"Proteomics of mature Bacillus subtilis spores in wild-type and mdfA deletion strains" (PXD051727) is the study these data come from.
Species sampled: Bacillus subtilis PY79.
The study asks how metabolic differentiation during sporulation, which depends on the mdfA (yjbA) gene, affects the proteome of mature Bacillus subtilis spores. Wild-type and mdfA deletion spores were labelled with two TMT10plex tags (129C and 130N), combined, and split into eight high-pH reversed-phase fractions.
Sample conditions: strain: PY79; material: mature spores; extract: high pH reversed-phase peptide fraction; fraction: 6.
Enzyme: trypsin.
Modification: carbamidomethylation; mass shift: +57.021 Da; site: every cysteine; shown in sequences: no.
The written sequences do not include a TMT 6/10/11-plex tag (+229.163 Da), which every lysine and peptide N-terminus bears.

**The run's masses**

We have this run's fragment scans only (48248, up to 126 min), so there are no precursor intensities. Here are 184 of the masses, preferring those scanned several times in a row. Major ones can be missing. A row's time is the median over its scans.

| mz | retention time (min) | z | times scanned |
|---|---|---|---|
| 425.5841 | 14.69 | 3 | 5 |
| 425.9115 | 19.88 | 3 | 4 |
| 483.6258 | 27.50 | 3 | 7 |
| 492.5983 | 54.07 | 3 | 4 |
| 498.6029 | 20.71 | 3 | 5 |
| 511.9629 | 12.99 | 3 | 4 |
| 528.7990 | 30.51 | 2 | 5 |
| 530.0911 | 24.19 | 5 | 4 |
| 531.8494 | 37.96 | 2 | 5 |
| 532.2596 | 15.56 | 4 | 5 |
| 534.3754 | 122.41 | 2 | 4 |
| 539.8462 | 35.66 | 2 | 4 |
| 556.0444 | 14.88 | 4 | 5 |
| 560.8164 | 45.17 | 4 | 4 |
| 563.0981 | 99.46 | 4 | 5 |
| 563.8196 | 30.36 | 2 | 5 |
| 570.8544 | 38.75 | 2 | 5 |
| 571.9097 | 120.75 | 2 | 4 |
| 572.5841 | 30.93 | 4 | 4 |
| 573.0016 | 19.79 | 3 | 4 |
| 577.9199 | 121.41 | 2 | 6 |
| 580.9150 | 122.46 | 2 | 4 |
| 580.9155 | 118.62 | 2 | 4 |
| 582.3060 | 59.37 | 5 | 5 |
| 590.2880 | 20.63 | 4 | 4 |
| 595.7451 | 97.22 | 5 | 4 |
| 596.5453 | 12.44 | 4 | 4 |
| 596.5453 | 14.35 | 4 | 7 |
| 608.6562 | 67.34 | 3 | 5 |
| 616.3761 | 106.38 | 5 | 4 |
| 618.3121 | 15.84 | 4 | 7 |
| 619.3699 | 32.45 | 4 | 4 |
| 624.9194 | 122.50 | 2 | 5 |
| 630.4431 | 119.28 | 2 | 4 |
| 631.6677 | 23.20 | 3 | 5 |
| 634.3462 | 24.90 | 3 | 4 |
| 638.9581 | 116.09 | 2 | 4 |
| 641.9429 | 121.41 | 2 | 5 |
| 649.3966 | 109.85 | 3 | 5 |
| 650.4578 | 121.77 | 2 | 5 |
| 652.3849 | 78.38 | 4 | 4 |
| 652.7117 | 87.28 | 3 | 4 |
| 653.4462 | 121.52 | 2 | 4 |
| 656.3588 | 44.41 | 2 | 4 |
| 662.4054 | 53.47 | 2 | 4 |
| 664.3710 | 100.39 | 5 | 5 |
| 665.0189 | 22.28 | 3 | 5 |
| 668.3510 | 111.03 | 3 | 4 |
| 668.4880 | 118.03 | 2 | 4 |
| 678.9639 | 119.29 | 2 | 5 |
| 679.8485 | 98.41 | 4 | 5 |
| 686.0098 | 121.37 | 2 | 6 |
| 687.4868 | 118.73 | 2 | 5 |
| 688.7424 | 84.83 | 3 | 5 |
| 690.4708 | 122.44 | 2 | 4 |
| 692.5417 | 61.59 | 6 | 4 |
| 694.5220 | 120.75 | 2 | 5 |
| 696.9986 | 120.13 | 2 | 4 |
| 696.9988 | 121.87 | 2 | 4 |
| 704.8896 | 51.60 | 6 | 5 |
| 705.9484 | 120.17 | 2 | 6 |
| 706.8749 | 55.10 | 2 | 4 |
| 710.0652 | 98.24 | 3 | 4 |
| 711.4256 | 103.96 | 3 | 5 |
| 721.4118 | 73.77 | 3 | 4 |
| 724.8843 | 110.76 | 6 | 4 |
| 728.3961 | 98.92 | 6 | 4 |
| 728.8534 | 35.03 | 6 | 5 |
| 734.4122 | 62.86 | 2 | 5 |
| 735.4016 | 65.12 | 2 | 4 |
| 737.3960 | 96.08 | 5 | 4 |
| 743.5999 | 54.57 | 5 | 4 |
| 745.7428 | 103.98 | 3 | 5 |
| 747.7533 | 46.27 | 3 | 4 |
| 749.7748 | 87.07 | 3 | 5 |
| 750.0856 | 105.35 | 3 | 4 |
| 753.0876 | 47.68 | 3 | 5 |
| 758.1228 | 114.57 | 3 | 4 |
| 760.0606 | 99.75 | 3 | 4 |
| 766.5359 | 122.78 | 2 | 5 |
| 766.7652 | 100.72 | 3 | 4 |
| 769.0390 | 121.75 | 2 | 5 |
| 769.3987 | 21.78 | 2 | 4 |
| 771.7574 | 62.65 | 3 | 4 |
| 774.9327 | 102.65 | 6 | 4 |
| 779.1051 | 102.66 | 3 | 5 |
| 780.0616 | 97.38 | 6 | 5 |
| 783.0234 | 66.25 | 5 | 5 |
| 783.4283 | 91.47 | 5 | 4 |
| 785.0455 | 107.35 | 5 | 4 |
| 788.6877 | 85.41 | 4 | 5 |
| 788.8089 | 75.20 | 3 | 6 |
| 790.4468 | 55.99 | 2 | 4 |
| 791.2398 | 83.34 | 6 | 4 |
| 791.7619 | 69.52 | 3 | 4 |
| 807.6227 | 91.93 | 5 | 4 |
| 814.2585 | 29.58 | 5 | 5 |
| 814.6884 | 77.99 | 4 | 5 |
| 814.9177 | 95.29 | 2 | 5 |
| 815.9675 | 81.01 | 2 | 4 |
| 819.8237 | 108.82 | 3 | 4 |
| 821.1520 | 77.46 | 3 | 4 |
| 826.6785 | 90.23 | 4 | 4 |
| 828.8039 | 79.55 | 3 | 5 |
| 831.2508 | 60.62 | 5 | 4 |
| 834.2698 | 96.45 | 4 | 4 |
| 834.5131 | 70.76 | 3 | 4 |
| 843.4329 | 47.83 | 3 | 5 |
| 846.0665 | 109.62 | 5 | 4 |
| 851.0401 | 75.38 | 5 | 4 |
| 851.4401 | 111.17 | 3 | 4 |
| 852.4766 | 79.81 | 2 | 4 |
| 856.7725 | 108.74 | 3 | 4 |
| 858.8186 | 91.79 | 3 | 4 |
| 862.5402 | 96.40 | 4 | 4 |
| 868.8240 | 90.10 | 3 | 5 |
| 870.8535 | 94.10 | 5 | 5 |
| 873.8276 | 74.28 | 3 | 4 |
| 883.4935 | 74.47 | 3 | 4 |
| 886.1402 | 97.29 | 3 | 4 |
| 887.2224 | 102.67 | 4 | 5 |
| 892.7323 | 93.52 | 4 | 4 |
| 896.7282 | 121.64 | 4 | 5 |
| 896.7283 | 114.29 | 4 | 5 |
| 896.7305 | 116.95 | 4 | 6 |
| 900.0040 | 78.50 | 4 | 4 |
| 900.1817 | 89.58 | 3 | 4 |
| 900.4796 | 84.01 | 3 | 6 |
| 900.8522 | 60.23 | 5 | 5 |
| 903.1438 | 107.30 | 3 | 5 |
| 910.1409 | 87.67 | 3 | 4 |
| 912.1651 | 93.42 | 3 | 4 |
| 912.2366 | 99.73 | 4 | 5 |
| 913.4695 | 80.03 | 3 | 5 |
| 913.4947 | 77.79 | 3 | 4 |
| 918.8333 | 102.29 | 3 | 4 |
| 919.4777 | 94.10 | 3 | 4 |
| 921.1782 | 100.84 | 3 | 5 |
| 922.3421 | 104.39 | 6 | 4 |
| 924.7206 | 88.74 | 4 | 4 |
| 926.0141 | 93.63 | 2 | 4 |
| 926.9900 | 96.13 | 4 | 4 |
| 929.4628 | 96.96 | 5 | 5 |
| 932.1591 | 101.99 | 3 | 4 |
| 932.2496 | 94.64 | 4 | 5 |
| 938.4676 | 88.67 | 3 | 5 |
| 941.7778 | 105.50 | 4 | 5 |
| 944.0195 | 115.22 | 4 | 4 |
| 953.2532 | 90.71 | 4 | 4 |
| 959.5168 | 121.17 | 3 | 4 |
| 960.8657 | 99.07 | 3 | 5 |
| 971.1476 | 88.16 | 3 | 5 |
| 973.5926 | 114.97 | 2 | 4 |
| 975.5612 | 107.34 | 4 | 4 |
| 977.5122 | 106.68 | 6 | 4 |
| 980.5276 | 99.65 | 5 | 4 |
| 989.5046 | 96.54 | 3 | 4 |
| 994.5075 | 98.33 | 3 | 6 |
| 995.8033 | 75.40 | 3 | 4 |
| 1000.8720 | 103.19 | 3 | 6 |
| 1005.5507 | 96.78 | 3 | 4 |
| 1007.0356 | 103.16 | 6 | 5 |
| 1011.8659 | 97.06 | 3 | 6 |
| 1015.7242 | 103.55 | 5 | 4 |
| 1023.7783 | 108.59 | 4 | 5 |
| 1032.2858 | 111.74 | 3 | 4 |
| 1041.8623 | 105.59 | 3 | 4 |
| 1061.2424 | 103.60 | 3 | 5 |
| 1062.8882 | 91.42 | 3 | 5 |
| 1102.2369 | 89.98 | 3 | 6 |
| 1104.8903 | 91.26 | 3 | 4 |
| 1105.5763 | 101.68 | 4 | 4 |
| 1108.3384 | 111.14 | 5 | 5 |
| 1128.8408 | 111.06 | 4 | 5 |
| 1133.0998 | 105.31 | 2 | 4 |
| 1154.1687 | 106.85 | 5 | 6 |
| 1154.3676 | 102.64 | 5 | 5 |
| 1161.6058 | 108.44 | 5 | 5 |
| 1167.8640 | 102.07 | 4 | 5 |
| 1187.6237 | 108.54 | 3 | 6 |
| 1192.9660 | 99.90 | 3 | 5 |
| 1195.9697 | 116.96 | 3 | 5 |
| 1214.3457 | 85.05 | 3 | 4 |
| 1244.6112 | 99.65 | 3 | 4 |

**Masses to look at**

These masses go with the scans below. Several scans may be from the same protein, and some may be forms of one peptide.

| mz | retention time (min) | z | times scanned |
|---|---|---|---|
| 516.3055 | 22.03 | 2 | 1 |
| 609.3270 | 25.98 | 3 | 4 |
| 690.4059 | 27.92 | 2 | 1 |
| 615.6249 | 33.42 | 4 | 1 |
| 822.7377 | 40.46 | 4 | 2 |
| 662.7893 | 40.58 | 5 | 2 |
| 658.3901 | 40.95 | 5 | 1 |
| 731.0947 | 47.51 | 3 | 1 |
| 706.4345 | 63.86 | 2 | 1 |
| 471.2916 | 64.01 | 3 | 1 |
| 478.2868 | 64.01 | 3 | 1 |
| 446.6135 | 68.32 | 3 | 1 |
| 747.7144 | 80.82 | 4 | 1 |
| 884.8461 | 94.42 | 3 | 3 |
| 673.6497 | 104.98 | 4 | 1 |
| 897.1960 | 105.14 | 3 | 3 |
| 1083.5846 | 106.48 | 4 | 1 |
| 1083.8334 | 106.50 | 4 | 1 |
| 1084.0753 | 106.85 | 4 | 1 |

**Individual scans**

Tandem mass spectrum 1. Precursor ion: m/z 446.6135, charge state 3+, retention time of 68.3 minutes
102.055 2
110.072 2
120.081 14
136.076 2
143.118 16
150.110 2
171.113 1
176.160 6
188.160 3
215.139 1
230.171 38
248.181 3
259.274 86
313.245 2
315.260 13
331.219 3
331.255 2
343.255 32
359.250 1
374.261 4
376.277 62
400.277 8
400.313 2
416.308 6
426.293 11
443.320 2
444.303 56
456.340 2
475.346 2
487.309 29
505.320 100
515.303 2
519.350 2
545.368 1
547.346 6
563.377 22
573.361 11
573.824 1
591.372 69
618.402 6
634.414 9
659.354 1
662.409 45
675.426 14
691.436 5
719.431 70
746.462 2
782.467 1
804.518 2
Annotated peaks:
y1 +K 376.28
y2 +E 505.32
y3 +I 618.40
y4 +G 675.43
y5 +A 746.46
b1 +L 343.26
b2 +T 444.30
b3 +F 591.37
b4 +A 662.41
b5 +G 719.43
y1-NH3 359.25
y2-H2O 487.31
b2-H2O 426.29
b3-H2O 573.36
a1 315.26
a2 416.31
a3 563.38
a4 634.41
a5 691.44
internal GI-CO 143.12
internal GI 171.11
immonium E 102.06
immonium F 120.08
intact tag 230.17
Leading candidate: LTFAGIEK via the M+1 peak (0.99)
From: Dihydrolipoyllysine-residue succinyltransferase component of 2-oxoglutarate dehydrogenase complex (odhB, P16263)

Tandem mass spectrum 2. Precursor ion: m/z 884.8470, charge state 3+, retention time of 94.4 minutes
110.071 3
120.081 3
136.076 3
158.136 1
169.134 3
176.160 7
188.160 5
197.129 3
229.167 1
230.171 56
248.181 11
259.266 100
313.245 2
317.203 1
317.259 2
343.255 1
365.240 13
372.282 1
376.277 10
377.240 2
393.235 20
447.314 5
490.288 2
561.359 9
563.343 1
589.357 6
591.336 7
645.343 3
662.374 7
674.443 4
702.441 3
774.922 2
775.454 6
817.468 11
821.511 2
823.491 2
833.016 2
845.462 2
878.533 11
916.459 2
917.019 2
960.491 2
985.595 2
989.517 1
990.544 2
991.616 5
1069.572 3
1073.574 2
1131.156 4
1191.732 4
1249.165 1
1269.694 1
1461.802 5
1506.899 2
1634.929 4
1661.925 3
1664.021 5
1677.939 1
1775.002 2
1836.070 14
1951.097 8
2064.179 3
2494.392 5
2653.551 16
Annotated peaks:
y1 +K 376.28
y2 +A 447.31
y3 +N 561.36
y4 +I 674.44
y5 +F 821.51
y6 +G 878.53
y7 +I 991.62
y9 +SI 1191.73
y11 +KD 1664.02
y13 +GD 1836.07
y14 +N[Deamidated] 1951.10
y15 +L 2064.18
b1 +Y 393.24
b2 +P 490.29
b3 +V 589.36
b4 +L 702.44
b5 +N[Deamidated] 817.47
b7 +GD 989.52
b9 +KD 1461.80
b10^2 +S 774.92
b11 +I 1661.93
b12 +I 1775.00
a1 365.24
internal N[Deamidated]GDK 645.34
immonium F 120.08
immonium Y 136.08
intact tag 230.17
Leading candidate: YPVLN[Deamidated]GDKDSIIGFINAK (0.99)
From: UPF0053 protein YrkA (yrkA, P54428)

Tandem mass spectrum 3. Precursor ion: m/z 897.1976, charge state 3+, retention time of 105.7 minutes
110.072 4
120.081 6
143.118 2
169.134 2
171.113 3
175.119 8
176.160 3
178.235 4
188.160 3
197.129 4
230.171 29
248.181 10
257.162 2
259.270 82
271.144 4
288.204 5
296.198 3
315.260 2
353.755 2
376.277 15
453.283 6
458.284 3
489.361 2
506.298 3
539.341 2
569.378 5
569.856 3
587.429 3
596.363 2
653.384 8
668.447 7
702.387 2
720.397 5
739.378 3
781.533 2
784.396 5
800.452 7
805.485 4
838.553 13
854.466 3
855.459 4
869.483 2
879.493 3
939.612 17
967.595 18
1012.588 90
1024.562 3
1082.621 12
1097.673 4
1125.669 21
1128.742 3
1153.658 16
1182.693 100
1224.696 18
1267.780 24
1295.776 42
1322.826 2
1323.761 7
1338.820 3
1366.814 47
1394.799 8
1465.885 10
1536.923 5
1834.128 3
Annotated peaks:
y1 +R 175.12
y5 569.38
y6 +V 668.45
y7 +L 781.53
y8 +G 838.55
y9 +E 967.60
y10 +D 1082.62
y11 +A 1153.66
y12 +A 1224.70
y13 +V 1323.76
y14 +A 1394.80
b1 +K 587.43
b4 +FYD 1012.59
b5 +I 1125.67
b6 +G 1182.69
b7 +I 1295.78
b8 +A 1366.81
b9 +V 1465.89
b10 +A 1536.92
y2-NH3 257.16
y4-NH3 453.28
y13-H2O^2 653.38
a5 1097.67
a7 1267.78
a8 1338.82
internal IG-CO 143.12
internal VP-CO 169.13
internal IG 171.11
internal VP 197.13
internal VVP 296.20
immonium F 120.08
intact tag 230.17
Leading candidate: KFYDIGIAVAADEGLVVPVVR (0.99)
From: Dihydrolipoyllysine-residue succinyltransferase component of 2-oxoglutarate dehydrogenase complex (odhB, P16263)

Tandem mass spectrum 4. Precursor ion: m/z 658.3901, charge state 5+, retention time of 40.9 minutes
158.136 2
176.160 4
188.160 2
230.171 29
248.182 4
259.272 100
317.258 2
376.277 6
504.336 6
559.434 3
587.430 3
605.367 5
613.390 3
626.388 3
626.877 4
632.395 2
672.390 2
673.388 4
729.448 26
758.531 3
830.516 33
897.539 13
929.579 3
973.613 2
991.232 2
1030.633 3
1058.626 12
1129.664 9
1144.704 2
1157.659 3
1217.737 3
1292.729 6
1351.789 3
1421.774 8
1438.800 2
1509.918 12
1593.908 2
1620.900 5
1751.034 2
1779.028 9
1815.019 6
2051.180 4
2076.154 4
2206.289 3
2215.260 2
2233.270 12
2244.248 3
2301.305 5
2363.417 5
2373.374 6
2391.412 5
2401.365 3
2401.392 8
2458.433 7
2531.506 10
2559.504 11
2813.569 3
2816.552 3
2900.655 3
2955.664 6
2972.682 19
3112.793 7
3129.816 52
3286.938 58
Annotated peaks:
y1 +K 376.28
y2 +Q 504.34
y3 +Q 632.40
y4 +P 729.45
y6 +PA 897.54
y10 1509.92
y16 2458.43
b1 +K 587.43
b3 +QD 830.52
b4 +V 929.58
b5 +E 1058.63
b6 +A 1129.66
b7 +Y 1292.73
b8 +E 1421.77
b9 +K 1779.03
b13 2391.41
b15 +PA 2559.50
a1 559.43
a5 1030.63
a9 1751.03
a13 2363.42
a15 2531.51
internal KPAS 613.39
intact tag 230.17
Leading candidate: KQDVEAYEKPASKPAPQQK (0.99)
From: Dihydrolipoyllysine-residue succinyltransferase component of 2-oxoglutarate dehydrogenase complex (odhB, P16263)

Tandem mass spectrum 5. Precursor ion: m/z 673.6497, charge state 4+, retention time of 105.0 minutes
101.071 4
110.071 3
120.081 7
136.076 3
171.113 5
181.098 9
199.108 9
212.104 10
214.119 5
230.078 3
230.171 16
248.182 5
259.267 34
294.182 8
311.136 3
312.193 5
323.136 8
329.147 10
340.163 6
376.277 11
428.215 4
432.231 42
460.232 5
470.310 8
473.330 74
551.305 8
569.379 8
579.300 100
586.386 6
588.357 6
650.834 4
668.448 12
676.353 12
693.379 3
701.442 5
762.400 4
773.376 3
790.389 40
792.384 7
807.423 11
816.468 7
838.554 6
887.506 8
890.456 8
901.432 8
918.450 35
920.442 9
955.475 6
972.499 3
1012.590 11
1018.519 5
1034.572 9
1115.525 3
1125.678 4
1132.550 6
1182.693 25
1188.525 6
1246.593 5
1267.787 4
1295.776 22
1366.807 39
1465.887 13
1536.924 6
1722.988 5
Annotated peaks:
y4 470.31
y5 +V 569.38
y6 +V 668.45
y8 +GL 838.55
b4 1012.59
b5 +I 1125.68
b6 +G 1182.69
b7 +I 1295.78
b8 +A 1366.81
b9 +V 1465.89
b10 +A 1536.92
b12 +AD 1722.99
a7 1267.79
immonium F 120.08
immonium Y 136.08
intact tag 230.17
Leading candidate: KFYDIGIAVAADEGLVVPVVR via the M+2 peak (0.99)
From: Dihydrolipoyllysine-residue succinyltransferase component of 2-oxoglutarate dehydrogenase complex (odhB, P16263)

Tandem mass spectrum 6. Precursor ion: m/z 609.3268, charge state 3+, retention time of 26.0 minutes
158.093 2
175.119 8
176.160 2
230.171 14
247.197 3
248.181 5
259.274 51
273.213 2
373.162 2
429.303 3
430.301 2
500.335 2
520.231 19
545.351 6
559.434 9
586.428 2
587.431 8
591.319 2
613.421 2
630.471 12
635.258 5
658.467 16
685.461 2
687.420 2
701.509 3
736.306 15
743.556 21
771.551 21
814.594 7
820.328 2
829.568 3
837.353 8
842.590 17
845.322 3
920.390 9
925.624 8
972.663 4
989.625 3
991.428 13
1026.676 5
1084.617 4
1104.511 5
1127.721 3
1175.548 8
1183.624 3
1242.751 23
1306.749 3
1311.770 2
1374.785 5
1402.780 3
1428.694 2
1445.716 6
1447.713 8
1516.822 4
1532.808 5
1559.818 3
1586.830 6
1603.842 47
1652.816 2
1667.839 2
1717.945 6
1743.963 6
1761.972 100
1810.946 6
Annotated peaks:
y1 +R 175.12
y4 +CNA 520.23
y5 +D 635.26
y6 +T 736.31
y7 +T 837.35
b1 +K 587.43
b2 +A 658.47
b3 +L 771.55
b4 +A 842.59
b5 +M[Oxidation] 989.63
b8 +TTD 1306.75
y1-NH3 158.09
y7-NH3 820.33
y8-CH4SO 920.39
y9-CH4SO 991.43
y10-CH4SO 1104.51
y11-CH4SO 1175.55
b5-CH4SO 925.62
b6-CH4SO 1026.68
b7-CH4SO 1127.72
b8-CH4SO 1242.75
b9-CH4SO 1402.78
b10-CH4SO 1516.82
a1 559.43
a2 630.47
a3 743.56
a4 814.59
intact tag 230.17
Leading candidate: KALAM[Oxidation]TTDCNAR (0.99)
From: Phosphoribosylformylglycinamidine synthase subunit PurL (purL, P12042)

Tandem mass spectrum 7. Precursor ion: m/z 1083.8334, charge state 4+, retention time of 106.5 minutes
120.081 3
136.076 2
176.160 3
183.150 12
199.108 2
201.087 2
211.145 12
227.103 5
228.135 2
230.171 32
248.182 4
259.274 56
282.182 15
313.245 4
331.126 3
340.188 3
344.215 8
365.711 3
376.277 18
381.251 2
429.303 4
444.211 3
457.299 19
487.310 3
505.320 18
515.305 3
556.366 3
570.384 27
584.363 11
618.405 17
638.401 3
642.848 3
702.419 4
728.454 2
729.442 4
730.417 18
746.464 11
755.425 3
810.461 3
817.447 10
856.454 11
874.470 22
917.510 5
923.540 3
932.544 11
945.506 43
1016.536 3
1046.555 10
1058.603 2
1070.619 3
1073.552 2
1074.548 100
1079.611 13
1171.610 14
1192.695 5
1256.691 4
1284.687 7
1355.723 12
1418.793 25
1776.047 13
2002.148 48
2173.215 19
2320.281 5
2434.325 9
Annotated peaks:
y1 +K 376.28
y2 +E 505.32
y3 +I 618.41
y4 +Q 746.46
y5 +W 932.54
y6 +F 1079.61
y7 +I 1192.70
y9 +PE 1418.79
y10 +K 1776.05
y12 +PE 2002.15
y13^2 +N 1058.60
y14 +G 2173.22
y15 +F 2320.28
y16 +N 2434.33
b1 +N 344.22
b2 +I 457.30
b3 +I 570.38
b4 +C 730.42
b5 +S 817.45
b6 +G 874.47
b7 +A 945.51
b8 +E 1074.55
b9 +P 1171.61
b10 +L 1284.69
b11 +A 1355.72
y2-H2O 487.31
y4-H2O 728.45
y4-NH3 729.44
b6-H2O 856.45
a2 429.30
a4 702.42
a7 917.51
a8 1046.56
a10 1256.69
internal PL-CO 183.15
internal EP-CO 199.11
internal AE 201.09
internal PL 211.15
internal EP 227.10
internal NL 228.14
internal PLA 282.18
internal TDN 331.13
internal EPL 340.19
internal PLAV 381.25
internal TDNL 444.21
internal PEK 584.36
internal PEKPE 810.46
internal PEKPEI 923.54
immonium F 120.08
intact tag 230.17
Leading candidate: NIICSGAEPLAVTDNLNFGNPEKPEIFWQIEK via the M+1 peak (0.95)
From: Phosphoribosylformylglycinamidine synthase subunit PurL (purL, P12042)

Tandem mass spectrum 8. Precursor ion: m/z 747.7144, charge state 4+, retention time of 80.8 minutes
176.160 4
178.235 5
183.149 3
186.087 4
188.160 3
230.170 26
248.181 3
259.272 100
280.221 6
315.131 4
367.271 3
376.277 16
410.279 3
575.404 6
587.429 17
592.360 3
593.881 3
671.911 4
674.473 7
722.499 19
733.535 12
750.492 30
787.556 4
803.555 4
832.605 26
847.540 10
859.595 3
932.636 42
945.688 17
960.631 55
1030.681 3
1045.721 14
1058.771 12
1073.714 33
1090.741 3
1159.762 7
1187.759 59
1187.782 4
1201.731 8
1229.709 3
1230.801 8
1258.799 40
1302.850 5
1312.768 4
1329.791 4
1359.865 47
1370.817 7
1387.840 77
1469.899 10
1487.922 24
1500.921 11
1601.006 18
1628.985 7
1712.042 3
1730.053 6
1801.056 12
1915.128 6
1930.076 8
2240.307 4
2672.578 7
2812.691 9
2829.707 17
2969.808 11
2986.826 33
Annotated peaks:
y1 +K 376.28
y2 +K 733.54
y2^2 367.27
y3 +V 832.61
y4 +I 945.69
y5 +L 1058.77
y7 +DE 1302.85
y8 +G 1359.87
y9 +Q 1487.92
y10 +I 1601.01
y11 +E 1730.05
y13 +NA 1915.13
b1 +K 587.43
b2 +Y 750.49
b3 +P 847.54
b4 +L 960.63
b5 +L 1073.71
b6 +N 1187.76
b7 +A 1258.80
b8 +E 1387.84
b9 +I 1500.92
b10 +Q 1628.99
b13 +GDE 1930.08
y11-H2O 1712.04
b8-NH3 1370.82
a2 722.50
a4 932.64
a5 1045.72
a6 1159.76
a7 1230.80
internal NA 186.09
internal NAE 315.13
intact tag 230.17
Leading candidate: KYPLLNAEIQGDELIVKK (0.99)
From: Dihydrolipoyllysine-residue succinyltransferase component of 2-oxoglutarate dehydrogenase complex (odhB, P16263)

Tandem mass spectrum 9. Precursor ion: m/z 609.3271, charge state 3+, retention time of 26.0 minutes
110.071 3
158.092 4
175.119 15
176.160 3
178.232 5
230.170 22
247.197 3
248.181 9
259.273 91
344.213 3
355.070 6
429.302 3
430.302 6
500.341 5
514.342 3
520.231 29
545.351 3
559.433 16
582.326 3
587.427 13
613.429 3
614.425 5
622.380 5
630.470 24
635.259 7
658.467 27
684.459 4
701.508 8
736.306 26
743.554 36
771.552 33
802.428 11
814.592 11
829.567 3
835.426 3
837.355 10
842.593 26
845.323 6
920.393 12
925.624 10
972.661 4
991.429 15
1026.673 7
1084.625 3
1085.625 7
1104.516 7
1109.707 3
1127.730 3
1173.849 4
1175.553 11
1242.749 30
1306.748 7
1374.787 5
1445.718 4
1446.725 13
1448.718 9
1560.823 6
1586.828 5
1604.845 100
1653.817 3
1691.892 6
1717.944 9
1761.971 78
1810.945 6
Same precursor as scan 6 and at about the same time. Shared peaks include that scan's b3, b4, b8, y1, y4, y5, y6 and y7.
Annotated peaks:
y1 +R 175.12
y4 +CNA 520.23
y5 +D 635.26
y6 +T 736.31
y7 +T 837.36
b1 +K 587.43
b2 +A 658.47
b3 +L 771.55
b4 +A 842.59
b8 1306.75
y1-NH3 158.09
y8-CH4SO 920.39
y9-CH4SO 991.43
y10-CH4SO 1104.52
y11-CH4SO 1175.55
b5-CH4SO 925.62
b6-CH4SO 1026.67
b8-CH4SO 1242.75
a1 559.43
a2 630.47
a3 743.55
a4 814.59
intact tag 230.17
Leading candidate: KALAM[Oxidation]TTDCNAR (0.99)
From: Phosphoribosylformylglycinamidine synthase subunit PurL (purL, P12042)

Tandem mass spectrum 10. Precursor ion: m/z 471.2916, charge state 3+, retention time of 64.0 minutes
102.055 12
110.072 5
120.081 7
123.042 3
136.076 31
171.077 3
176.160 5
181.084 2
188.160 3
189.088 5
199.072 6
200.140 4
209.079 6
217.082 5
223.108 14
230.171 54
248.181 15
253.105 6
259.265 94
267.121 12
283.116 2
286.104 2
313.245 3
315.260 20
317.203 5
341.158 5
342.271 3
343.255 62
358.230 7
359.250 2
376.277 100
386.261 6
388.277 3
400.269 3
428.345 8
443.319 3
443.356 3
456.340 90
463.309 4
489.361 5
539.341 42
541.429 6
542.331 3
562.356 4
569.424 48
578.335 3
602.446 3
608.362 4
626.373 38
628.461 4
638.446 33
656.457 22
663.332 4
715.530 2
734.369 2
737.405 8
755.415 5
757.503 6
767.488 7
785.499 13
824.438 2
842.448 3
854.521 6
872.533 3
Annotated peaks:
y1 +K 376.28
y2 +Y 539.34
y3 +S 626.37
y4 +E 755.42
y5 +S 842.45
b1 +I 343.26
b2 +I 456.34
b3 +L 569.42
b4 +S 656.46
b5 +E 785.50
b6 +S 872.53
y1-NH3 359.25
y3-H2O 608.36
y4-H2O 737.41
y5-H2O 824.44
b4-H2O 638.45
b5-H2O 767.49
b6-H2O 854.52
a1 315.26
a2 428.35
a3 541.43
a4 628.46
a5 757.50
internal SE-CO 189.09
internal SE-H2O 199.07
internal SE 217.08
immonium E 102.06
immonium Y 136.08
intact tag 230.17
Leading candidate: IILSESYK via the M+1 peak (0.50); or ILLSESYK via the M+1 peak (0.50)
The I/L forms fit the peaks equally well.
From: UPF0053 protein YrkA (yrkA, P54428) (or a close relative)

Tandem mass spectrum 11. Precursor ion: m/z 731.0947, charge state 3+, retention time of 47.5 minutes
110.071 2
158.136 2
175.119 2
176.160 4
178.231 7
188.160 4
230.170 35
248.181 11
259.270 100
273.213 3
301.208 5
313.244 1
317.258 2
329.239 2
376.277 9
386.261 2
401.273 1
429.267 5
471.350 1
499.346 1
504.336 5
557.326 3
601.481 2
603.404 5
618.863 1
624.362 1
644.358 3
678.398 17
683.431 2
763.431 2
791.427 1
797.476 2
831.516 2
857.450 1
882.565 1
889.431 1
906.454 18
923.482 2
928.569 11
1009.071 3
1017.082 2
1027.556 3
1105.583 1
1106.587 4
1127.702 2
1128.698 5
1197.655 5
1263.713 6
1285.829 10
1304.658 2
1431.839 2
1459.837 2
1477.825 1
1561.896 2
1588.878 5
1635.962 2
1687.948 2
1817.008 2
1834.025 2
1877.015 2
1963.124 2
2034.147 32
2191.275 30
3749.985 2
Annotated peaks:
y1 +K 376.28
y2 +Q 504.34
y3 +V 603.40
y5 +VE 831.52
y6 +P 928.57
y7 +K 1285.83
b1 +A 301.21
b2 +Q 429.27
b3 +Q 557.33
b4 +S 644.36
b5 +F 791.43
b6 +D 906.45
b7 +K 1263.71
b9 +PV 1459.84
b10 +E 1588.88
b11 +V 1687.95
b6-NH3 889.43
a1 273.21
a2 401.27
a5 763.43
a9 1431.84
p 2191.28
internal KPVE 683.43
intact tag 230.17
Leading candidate: AQQSFDKPVEVQK (0.99)
From: Dihydrolipoyllysine-residue succinyltransferase component of 2-oxoglutarate dehydrogenase complex (odhB, P16263)

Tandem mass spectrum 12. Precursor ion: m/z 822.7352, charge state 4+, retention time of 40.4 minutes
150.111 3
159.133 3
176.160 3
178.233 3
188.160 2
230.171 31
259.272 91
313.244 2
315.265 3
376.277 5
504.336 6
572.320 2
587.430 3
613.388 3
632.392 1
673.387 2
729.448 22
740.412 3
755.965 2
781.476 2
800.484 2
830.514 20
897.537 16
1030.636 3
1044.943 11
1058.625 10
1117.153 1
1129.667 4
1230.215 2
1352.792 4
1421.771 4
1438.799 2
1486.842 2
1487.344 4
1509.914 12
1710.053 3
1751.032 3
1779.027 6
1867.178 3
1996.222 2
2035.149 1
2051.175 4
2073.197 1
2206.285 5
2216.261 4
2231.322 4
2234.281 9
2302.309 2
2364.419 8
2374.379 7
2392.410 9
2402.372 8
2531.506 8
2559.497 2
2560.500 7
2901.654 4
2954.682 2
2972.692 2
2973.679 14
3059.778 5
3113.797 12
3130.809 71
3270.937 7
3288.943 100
Same neutral mass as scan 4, at another charge. The peaks in common include that scan's b9, b15, y1, y2, y3, y4, y6 and y10.
Annotated peaks:
y1 +K 376.28
y2 +Q 504.34
y3 +Q 632.39
y4 +P 729.45
y5 +A 800.48
y6 +P 897.54
y10 1509.91
y11 +K 1867.18
y12 +E 1996.22
b1 +K 587.43
b3 +QD 830.51
b5 +VE 1058.63
b6 +A 1129.67
b8 +YE 1421.77
b9 +K 1779.03
b15 2559.50
b13-NH3 2374.38
a5 1030.64
a9 1751.03
a15 2531.51
internal KPAS 613.39
internal PASKPA 781.48
intact tag 230.17
Leading candidate: KQDVEAYEKPASKPAPQQK (0.99)
From: Dihydrolipoyllysine-residue succinyltransferase component of 2-oxoglutarate dehydrogenase complex (odhB, P16263)

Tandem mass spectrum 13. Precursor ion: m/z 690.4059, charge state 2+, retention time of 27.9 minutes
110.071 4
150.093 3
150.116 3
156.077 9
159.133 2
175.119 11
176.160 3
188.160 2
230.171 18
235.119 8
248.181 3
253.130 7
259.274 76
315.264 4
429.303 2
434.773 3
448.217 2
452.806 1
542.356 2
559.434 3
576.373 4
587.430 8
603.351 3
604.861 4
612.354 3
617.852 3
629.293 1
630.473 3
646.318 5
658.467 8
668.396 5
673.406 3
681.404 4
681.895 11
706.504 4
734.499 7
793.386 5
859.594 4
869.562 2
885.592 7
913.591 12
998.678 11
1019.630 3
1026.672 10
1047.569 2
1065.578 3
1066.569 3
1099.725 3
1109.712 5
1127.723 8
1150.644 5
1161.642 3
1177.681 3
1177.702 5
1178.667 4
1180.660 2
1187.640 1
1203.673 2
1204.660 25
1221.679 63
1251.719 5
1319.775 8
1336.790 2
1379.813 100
Annotated peaks:
y1 +R 175.12
y4 +SGE 448.22
y6 +PT 646.32
y7 +F 793.39
b1 +K 587.43
b2 +F 734.50
b5 +PTS 1019.63
b7^2 +GE 603.35
y6-NH3 629.29
a1 559.43
a2 706.50
p-H2O^2 681.40
p-NH3^2 681.90
p 1379.81
intact tag 230.17
Leading candidate: KFPTSGER (0.90)
From: Phosphoribosylformylglycinamidine synthase subunit PurL (purL, P12042)

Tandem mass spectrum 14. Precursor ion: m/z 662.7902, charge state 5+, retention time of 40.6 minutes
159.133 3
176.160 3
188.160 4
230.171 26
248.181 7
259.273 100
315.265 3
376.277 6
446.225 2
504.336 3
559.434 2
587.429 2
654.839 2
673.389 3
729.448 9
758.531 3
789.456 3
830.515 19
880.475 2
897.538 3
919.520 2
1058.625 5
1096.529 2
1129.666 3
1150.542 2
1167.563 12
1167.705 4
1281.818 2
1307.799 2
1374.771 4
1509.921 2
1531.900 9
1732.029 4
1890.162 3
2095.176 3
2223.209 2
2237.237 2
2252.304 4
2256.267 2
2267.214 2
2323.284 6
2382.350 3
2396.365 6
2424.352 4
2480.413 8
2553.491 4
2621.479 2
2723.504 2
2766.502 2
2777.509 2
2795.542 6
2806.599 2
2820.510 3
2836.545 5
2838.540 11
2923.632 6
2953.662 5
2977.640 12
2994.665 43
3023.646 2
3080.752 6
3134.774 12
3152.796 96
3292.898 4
Annotated peaks:
y1 +K 376.28
y2 +Q 504.34
y4 +PQ 729.45
y6 +PA 897.54
y10 1509.92
y14 2252.30
y16 +VE 2480.41
y18 +QD 2723.50
b1 +K 587.43
b3 +QD 830.52
b5 +VE 1058.63
b6 +A 1129.67
b17 2806.60
b13-NH3 2396.37
a1 559.43
intact tag 230.17
Leading candidate: KQDVEAYEKPASKPAPQQK + a sodium ion in place of a proton (+21.982 Da) (site open) (0.40)
From: Dihydrolipoyllysine-residue succinyltransferase component of 2-oxoglutarate dehydrogenase complex (odhB, P16263), if the peptide is right

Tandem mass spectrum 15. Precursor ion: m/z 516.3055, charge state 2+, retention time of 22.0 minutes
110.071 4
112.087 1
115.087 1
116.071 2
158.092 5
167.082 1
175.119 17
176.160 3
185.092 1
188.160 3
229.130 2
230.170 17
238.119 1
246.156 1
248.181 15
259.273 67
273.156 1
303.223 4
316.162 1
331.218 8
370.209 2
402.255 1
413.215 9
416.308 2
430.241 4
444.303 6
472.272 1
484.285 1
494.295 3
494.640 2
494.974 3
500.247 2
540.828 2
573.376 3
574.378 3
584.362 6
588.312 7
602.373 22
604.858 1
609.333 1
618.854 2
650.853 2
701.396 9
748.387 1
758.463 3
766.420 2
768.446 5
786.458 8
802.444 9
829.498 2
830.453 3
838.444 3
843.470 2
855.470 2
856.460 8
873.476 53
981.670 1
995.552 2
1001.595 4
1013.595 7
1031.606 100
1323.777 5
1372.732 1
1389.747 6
Annotated peaks:
y1 +R 175.12
y2 +A 246.16
y4 +PS 430.24
y6 +AS 588.31
y7 +I 701.40
b1 +T 331.22
b2 +I 444.30
b4 +AS 602.37
b6 +PS 786.46
y1-NH3 158.09
y2-NH3 229.13
y3-NH3 316.16
y4-NH3 413.22
y5-NH3 500.25
b4-H2O 584.36
b6-H2O 768.45
a1 303.22
a2 416.31
a4 574.38
a6 758.46
p 1031.61
immonium R-NH3 112.09
intact tag 230.17
Leading candidate: TIASPSAR (0.99)
From: Dihydrolipoyllysine-residue succinyltransferase component of 2-oxoglutarate dehydrogenase complex (odhB, P16263)

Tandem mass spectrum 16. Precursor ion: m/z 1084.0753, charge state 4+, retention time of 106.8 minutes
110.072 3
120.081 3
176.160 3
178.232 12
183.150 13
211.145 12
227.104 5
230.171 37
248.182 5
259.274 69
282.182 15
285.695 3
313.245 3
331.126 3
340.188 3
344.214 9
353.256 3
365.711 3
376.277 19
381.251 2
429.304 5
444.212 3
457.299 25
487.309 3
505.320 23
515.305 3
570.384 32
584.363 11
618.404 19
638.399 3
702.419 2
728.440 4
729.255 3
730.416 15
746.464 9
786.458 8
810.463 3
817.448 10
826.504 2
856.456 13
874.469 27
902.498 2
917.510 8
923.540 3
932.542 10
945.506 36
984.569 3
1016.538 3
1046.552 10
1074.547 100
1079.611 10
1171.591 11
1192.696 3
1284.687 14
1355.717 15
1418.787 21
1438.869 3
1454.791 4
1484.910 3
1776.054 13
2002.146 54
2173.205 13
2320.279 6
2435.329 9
Annotated peaks:
y1 +K 376.28
y2 +E 505.32
y3 +I 618.40
y4 +Q 746.46
y5 +W 932.54
y6 +F 1079.61
y7 +I 1192.70
y9 +PE 1418.79
y10 +K 1776.05
y12 +PE 2002.15
y14 +GN 2173.21
y15 +F 2320.28
y16 +N[Deamidated] 2435.33
b1 +N 344.21
b2 +I 457.30
b3 +I 570.38
b4 +C 730.42
b5 +S 817.45
b6 +G 874.47
b7 +A 945.51
b8 +E 1074.55
b10 +PL 1284.69
b11 +A 1355.72
b12 +V 1454.79
y2-H2O 487.31
b6-H2O 856.46
a2 429.30
a4 702.42
a7 917.51
a8 1046.55
internal PL-CO 183.15
internal PL 211.15
internal EP 227.10
internal PLA 282.18
internal TDN 331.13
internal EPL 340.19
internal PLAV 381.25
internal TDNL 444.21
internal PEK 584.36
internal PEKPE 810.46
internal PEKPEI 923.54
immonium F 120.08
intact tag 230.17
Leading candidate: NIICSGAEPLAVTDNLN[Deamidated]FGNPEKPEIFWQIEK via the M+1 peak (0.50); or NIICSGAEPLAVTDN[Deamidated]LNFGNPEKPEIFWQIEK via the M+1 peak (0.25); or NIICSGAEPLAVTDN[Deamidated]LN[Deamidated]FGNPEKPEIFWQIEK (0.10)
A deamidated peptide is hard to tell from a heavier isotope of the unmodified one.
From: Phosphoribosylformylglycinamidine synthase subunit PurL (purL, P12042)

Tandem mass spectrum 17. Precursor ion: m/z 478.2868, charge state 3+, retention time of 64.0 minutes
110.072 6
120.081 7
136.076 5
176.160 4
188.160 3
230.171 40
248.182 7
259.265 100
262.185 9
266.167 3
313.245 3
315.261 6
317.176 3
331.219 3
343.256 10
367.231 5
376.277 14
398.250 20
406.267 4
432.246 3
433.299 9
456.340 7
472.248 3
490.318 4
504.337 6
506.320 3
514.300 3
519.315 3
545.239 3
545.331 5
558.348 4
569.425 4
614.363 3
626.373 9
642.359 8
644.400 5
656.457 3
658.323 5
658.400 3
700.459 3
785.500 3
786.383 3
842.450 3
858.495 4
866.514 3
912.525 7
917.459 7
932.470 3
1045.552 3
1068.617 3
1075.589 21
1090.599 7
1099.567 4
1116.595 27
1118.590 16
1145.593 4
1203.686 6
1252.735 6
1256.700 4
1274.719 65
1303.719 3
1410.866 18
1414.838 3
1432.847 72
Annotated peaks:
y1 +K 376.28
y3 +SY 626.37
y7 1090.60
b1 +I 343.26
b2 +I 456.34
b3 +L 569.43
b4 +S 656.46
a1 315.26
p 1432.85
immonium Y 136.08
intact tag 230.17
Leading candidate: IILSESYK with a sodium ion in place of a proton (+21.982 Da); the site is not settled (0.20); or ILLSESYK and a sodium ion in place of a proton (+21.982 Da), position not fixed by the fragments (0.20)
The I/L forms fit the peaks equally well.
From: UPF0053 protein YrkA (yrkA, P54428) (or a close relative), if the peptide is right

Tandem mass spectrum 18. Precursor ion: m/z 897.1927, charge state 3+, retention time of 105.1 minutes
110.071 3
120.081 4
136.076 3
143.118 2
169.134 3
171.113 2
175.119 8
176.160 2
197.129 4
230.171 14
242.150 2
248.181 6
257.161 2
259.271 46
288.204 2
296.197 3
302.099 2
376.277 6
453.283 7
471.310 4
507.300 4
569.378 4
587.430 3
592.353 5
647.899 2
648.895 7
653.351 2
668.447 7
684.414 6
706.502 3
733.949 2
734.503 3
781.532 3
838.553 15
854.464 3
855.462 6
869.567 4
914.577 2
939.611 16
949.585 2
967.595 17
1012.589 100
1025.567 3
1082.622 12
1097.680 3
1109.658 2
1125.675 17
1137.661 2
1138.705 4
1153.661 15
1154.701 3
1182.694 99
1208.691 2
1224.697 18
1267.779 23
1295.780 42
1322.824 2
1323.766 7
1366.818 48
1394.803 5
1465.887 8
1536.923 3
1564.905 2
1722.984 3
Same precursor as scan 3. Shared peaks include scan 3's y7, y8, y9, y10, y11, y12, y13 and y14.
Annotated peaks:
y1 +R 175.12
y5 569.38
y6 +V 668.45
y7 +L 781.53
y8 +G 838.55
y9 +E 967.60
y10 +D 1082.62
y11 +A 1153.66
y12 +A 1224.70
y13 +V 1323.77
y14 +A 1394.80
y16 +GI 1564.91
b1 +K 587.43
b2 +F 734.50
b4 +YD 1012.59
b5 +I 1125.68
b6 +G 1182.69
b7 +I 1295.78
b8 +A 1366.82
b9 +V 1465.89
b10 +A 1536.92
b12 +AD 1722.98
b19^2 1208.69
y2-NH3 257.16
y4-NH3 453.28
y9-H2O 949.59
a2 706.50
a3 869.57
a5 1097.68
a6 1154.70
a7 1267.78
internal IG-CO 143.12
internal VP-CO 169.13
internal IG 171.11
internal VP 197.13
internal GIA 242.15
internal VVP 296.20
internal DEG 302.10
immonium F 120.08
immonium Y 136.08
intact tag 230.17
Leading candidate: KFYDIGIAVAADEGLVVPVVR (0.99)
From: Dihydrolipoyllysine-residue succinyltransferase component of 2-oxoglutarate dehydrogenase complex (odhB, P16263)

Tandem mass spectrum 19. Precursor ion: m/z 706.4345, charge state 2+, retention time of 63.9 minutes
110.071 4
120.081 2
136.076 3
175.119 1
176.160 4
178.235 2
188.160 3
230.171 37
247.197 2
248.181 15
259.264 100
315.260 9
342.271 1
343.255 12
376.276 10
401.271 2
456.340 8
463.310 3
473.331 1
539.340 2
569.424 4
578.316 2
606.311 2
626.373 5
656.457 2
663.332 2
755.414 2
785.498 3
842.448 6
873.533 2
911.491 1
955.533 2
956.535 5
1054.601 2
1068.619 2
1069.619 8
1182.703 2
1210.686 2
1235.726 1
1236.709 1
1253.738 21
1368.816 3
Annotated peaks:
y1 +K 376.28
y2 +Y 539.34
y3 +S 626.37
y4 +E 755.41
y5 +S 842.45
y6 +L 955.53
y7 +I 1068.62
b1 +I 343.26
b2 +I 456.34
b3 +L 569.42
b4 +S 656.46
b5 +E 785.50
a1 315.26
immonium Y 136.08
intact tag 230.17
y6 13C 956.54
y7 13C 1069.62
Leading candidate: IILSESYK via the M+1 peak (0.50); or ILLSESYK via the M+1 peak (0.50)
The I/L forms fit the peaks equally well.
From: UPF0053 protein YrkA (yrkA, P54428) (or a close relative)

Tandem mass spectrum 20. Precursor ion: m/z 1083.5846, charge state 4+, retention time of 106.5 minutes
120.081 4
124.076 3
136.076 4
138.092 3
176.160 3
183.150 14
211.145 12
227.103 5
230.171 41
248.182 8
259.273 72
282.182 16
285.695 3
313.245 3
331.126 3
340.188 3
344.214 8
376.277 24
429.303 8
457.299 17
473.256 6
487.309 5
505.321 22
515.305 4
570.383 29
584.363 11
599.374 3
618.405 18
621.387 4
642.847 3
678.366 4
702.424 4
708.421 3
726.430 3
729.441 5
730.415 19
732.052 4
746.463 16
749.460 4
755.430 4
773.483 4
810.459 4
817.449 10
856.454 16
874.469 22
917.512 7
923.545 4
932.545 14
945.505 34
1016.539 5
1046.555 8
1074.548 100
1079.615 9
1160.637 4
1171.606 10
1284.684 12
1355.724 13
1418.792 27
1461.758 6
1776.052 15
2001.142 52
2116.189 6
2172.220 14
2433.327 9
Annotated peaks:
y1 +K 376.28
y2 +E 505.32
y3 +I 618.41
y4 +Q 746.46
y5 +W 932.55
y6 +F 1079.62
y9 +PEI 1418.79
y10 +K 1776.05
y13 +NPE 2116.19
y15^2 +FG 1160.64
b1 +N 344.21
b2 +I 457.30
b3 +I 570.38
b4 +C 730.42
b5 +S 817.45
b6 +G 874.47
b7 +A 945.51
b8 +E 1074.55
b9 +P 1171.61
b10 +L 1284.68
b11 +A 1355.72
y2-H2O 487.31
y4-NH3 729.44
b6-H2O 856.45
a2 429.30
a4 702.42
a7 917.51
a8 1046.56
internal PL-CO 183.15
internal PL 211.15
internal EP 227.10
internal PLA 282.18
internal TDN 331.13
internal EPL 340.19
internal PEK 584.36
internal PEKPE 810.46
internal PEKPEI 923.55
immonium F 120.08
intact tag 230.17
Leading candidate: NIICSGAEPLAVTDNLNFGNPEKPEIFWQIEK (0.99)
From: Phosphoribosylformylglycinamidine synthase subunit PurL (purL, P12042)

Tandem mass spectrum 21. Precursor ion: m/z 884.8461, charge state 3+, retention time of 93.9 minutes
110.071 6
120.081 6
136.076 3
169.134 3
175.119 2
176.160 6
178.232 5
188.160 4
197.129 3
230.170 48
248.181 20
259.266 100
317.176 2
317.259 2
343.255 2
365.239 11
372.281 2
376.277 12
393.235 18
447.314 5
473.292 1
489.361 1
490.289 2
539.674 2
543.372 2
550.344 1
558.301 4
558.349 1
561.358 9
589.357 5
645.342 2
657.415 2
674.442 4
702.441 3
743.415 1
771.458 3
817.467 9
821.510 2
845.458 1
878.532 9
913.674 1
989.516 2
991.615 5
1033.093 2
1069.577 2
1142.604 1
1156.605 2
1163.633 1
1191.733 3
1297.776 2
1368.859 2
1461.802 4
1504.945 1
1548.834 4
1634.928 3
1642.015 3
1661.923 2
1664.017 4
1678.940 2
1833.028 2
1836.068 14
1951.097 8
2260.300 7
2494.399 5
The same precursor as scan 2. Shared peaks include scan 2's y4, y5, y6, y7, y9, y11, y13 and y14.
Annotated peaks:
y1 +K 376.28
y2 +A 447.31
y3 +N 561.36
y4 +I 674.44
y5 +F 821.51
y6 +G 878.53
y7 +I 991.62
y9 +SI 1191.73
y11 +KD 1664.02
y13 +GD 1836.07
y14 +N[Deamidated] 1951.10
y17 +PVL 2260.30
b1 +Y 393.24
b2 +P 490.29
b3 +V 589.36
b4 +L 702.44
b5 +N[Deamidated] 817.47
b7 +GD 989.52
b9 +KD 1461.80
b10 +S 1548.83
b11 +I 1661.92
y4-NH3 657.42
a1 365.24
internal N[Deamidated]GDK 645.34
immonium F 120.08
immonium Y 136.08
intact tag 230.17
Leading candidate: YPVLN[Deamidated]GDKDSIIGFINAK (0.99)
From: UPF0053 protein YrkA (yrkA, P54428)

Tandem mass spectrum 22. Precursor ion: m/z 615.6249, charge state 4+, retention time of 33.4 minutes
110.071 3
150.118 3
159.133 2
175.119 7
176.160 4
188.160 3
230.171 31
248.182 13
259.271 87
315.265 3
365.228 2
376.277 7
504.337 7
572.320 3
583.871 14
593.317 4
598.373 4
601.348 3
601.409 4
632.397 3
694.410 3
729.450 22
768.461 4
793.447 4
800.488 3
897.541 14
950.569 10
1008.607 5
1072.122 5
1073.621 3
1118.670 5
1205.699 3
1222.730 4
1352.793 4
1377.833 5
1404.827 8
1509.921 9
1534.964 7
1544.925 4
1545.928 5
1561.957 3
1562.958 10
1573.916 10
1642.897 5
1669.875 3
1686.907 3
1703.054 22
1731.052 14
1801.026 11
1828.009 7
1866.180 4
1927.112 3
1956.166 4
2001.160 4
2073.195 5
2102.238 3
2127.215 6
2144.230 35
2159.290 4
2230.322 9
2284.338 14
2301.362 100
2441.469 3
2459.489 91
Against scan 12, this peptide measures about 828.44 Da lighter. Shared peaks include that scan's y1, y2, y3, y4, y5, y6 and y10. Shifted by that mass: that scan's b8 to 593.32 (b3 here), b9 to 950.57 (b4 here), b15 to 1731.05 (b10 here).
Annotated peaks:
y1 +K 376.28
y2 +Q 504.34
y3 +Q 632.40
y4 +P 729.45
y4^2 365.23
y5 +A 800.49
y6 +P 897.54
y10 1509.92
y13 +YEK 2159.29
b3 +AYE 593.32
b4 +K 950.57
b6 +PA 1118.67
b7 +S 1205.70
b8 +K 1562.96
b10 +PA 1731.05
b12 +PQ 1956.17
b8-NH3 1545.93
a8 1534.96
a10 1703.05
p 2459.49
intact tag 230.17
Leading candidate: AYEKPASKPAPQQK (0.99)
From: Dihydrolipoyllysine-residue succinyltransferase component of 2-oxoglutarate dehydrogenase complex (odhB, P16263)

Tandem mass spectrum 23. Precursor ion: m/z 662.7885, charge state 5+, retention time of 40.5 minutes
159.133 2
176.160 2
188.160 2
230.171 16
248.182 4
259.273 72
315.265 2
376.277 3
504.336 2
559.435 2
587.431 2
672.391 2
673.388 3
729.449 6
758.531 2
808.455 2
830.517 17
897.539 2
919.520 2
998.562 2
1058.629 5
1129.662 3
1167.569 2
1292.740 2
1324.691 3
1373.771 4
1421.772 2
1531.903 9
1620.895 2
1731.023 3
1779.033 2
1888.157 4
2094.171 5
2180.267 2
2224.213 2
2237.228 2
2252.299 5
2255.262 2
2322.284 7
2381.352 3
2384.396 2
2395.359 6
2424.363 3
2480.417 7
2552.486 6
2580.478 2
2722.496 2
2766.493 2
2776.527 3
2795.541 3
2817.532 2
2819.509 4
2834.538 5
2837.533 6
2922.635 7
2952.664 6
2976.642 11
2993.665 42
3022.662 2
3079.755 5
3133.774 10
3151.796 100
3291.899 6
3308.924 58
Annotated peaks: no assignments
Leading candidate: unknown

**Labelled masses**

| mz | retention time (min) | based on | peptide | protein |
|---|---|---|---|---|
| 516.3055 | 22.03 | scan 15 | TIASPSAR | odhB |
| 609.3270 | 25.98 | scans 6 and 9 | KALAM[Oxidation]TTDCNAR | purL |
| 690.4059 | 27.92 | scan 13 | KFPTSGER | purL |
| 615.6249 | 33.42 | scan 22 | AYEKPASKPAPQQK | odhB |
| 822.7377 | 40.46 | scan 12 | KQDVEAYEKPASKPAPQQK | odhB |
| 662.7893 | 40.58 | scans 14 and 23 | KQDVEAYEKPASKPAPQQK and a sodium ion in place of a proton (+21.982 Da), position not fixed by the fragments (only a guess) | odhB, if the peptide is right |
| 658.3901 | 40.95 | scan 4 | KQDVEAYEKPASKPAPQQK | odhB |
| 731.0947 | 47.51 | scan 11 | AQQSFDKPVEVQK | odhB |
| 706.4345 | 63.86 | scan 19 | IILSESYK via the M+1 peak (I or L uncertain) | yrkA (or a close relative) |
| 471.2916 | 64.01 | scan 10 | IILSESYK via the M+1 peak (I or L uncertain) | yrkA (or a close relative) |
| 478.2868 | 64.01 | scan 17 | IILSESYK + a sodium ion in place of a proton (+21.982 Da) (site open) (only a guess) | yrkA (or a close relative), if the peptide is right |
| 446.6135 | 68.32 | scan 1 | LTFAGIEK via the M+1 peak | odhB |
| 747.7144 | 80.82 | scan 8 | KYPLLNAEIQGDELIVKK | odhB |
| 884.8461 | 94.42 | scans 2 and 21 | YPVLN[Deamidated]GDKDSIIGFINAK | yrkA |
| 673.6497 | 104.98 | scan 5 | KFYDIGIAVAADEGLVVPVVR via the M+2 peak | odhB |
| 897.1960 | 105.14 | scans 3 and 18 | KFYDIGIAVAADEGLVVPVVR | odhB |
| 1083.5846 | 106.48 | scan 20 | NIICSGAEPLAVTDNLNFGNPEKPEIFWQIEK | purL |
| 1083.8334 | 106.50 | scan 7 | NIICSGAEPLAVTDNLNFGNPEKPEIFWQIEK via the M+1 peak | purL |
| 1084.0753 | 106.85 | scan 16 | NIICSGAEPLAVTDNLN[Deamidated]FGNPEKPEIFWQIEK via the M+1 peak (uncertain) | purL |

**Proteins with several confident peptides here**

- Scans 1, 3, 4, 5, 8, 11, 12, 15, 18 and 22: 7 peptides of Dihydrolipoyllysine-residue succinyltransferase component of 2-oxoglutarate dehydrogenase complex (odhB, P16263). These scans cover residues 122-129, 153-171, 179-191, 259-296 and 301-308 of its 417 residues. Scan 14 may belong here too.
- Scans 2, 10, 19 and 21: 2 peptides of UPF0053 protein YrkA (yrkA, P54428). These scans cover residues 186-193 and 250-267 of its 434 residues. 1 of the peptides could also come from a close relative. Scan 17 may belong here too.
- Scans 6, 7, 9, 13, 16 and 20: 3 peptides of Phosphoribosylformylglycinamidine synthase subunit PurL (purL, P12042). These scans cover residues 66-73, 456-467 and 487-518 of its 742 residues.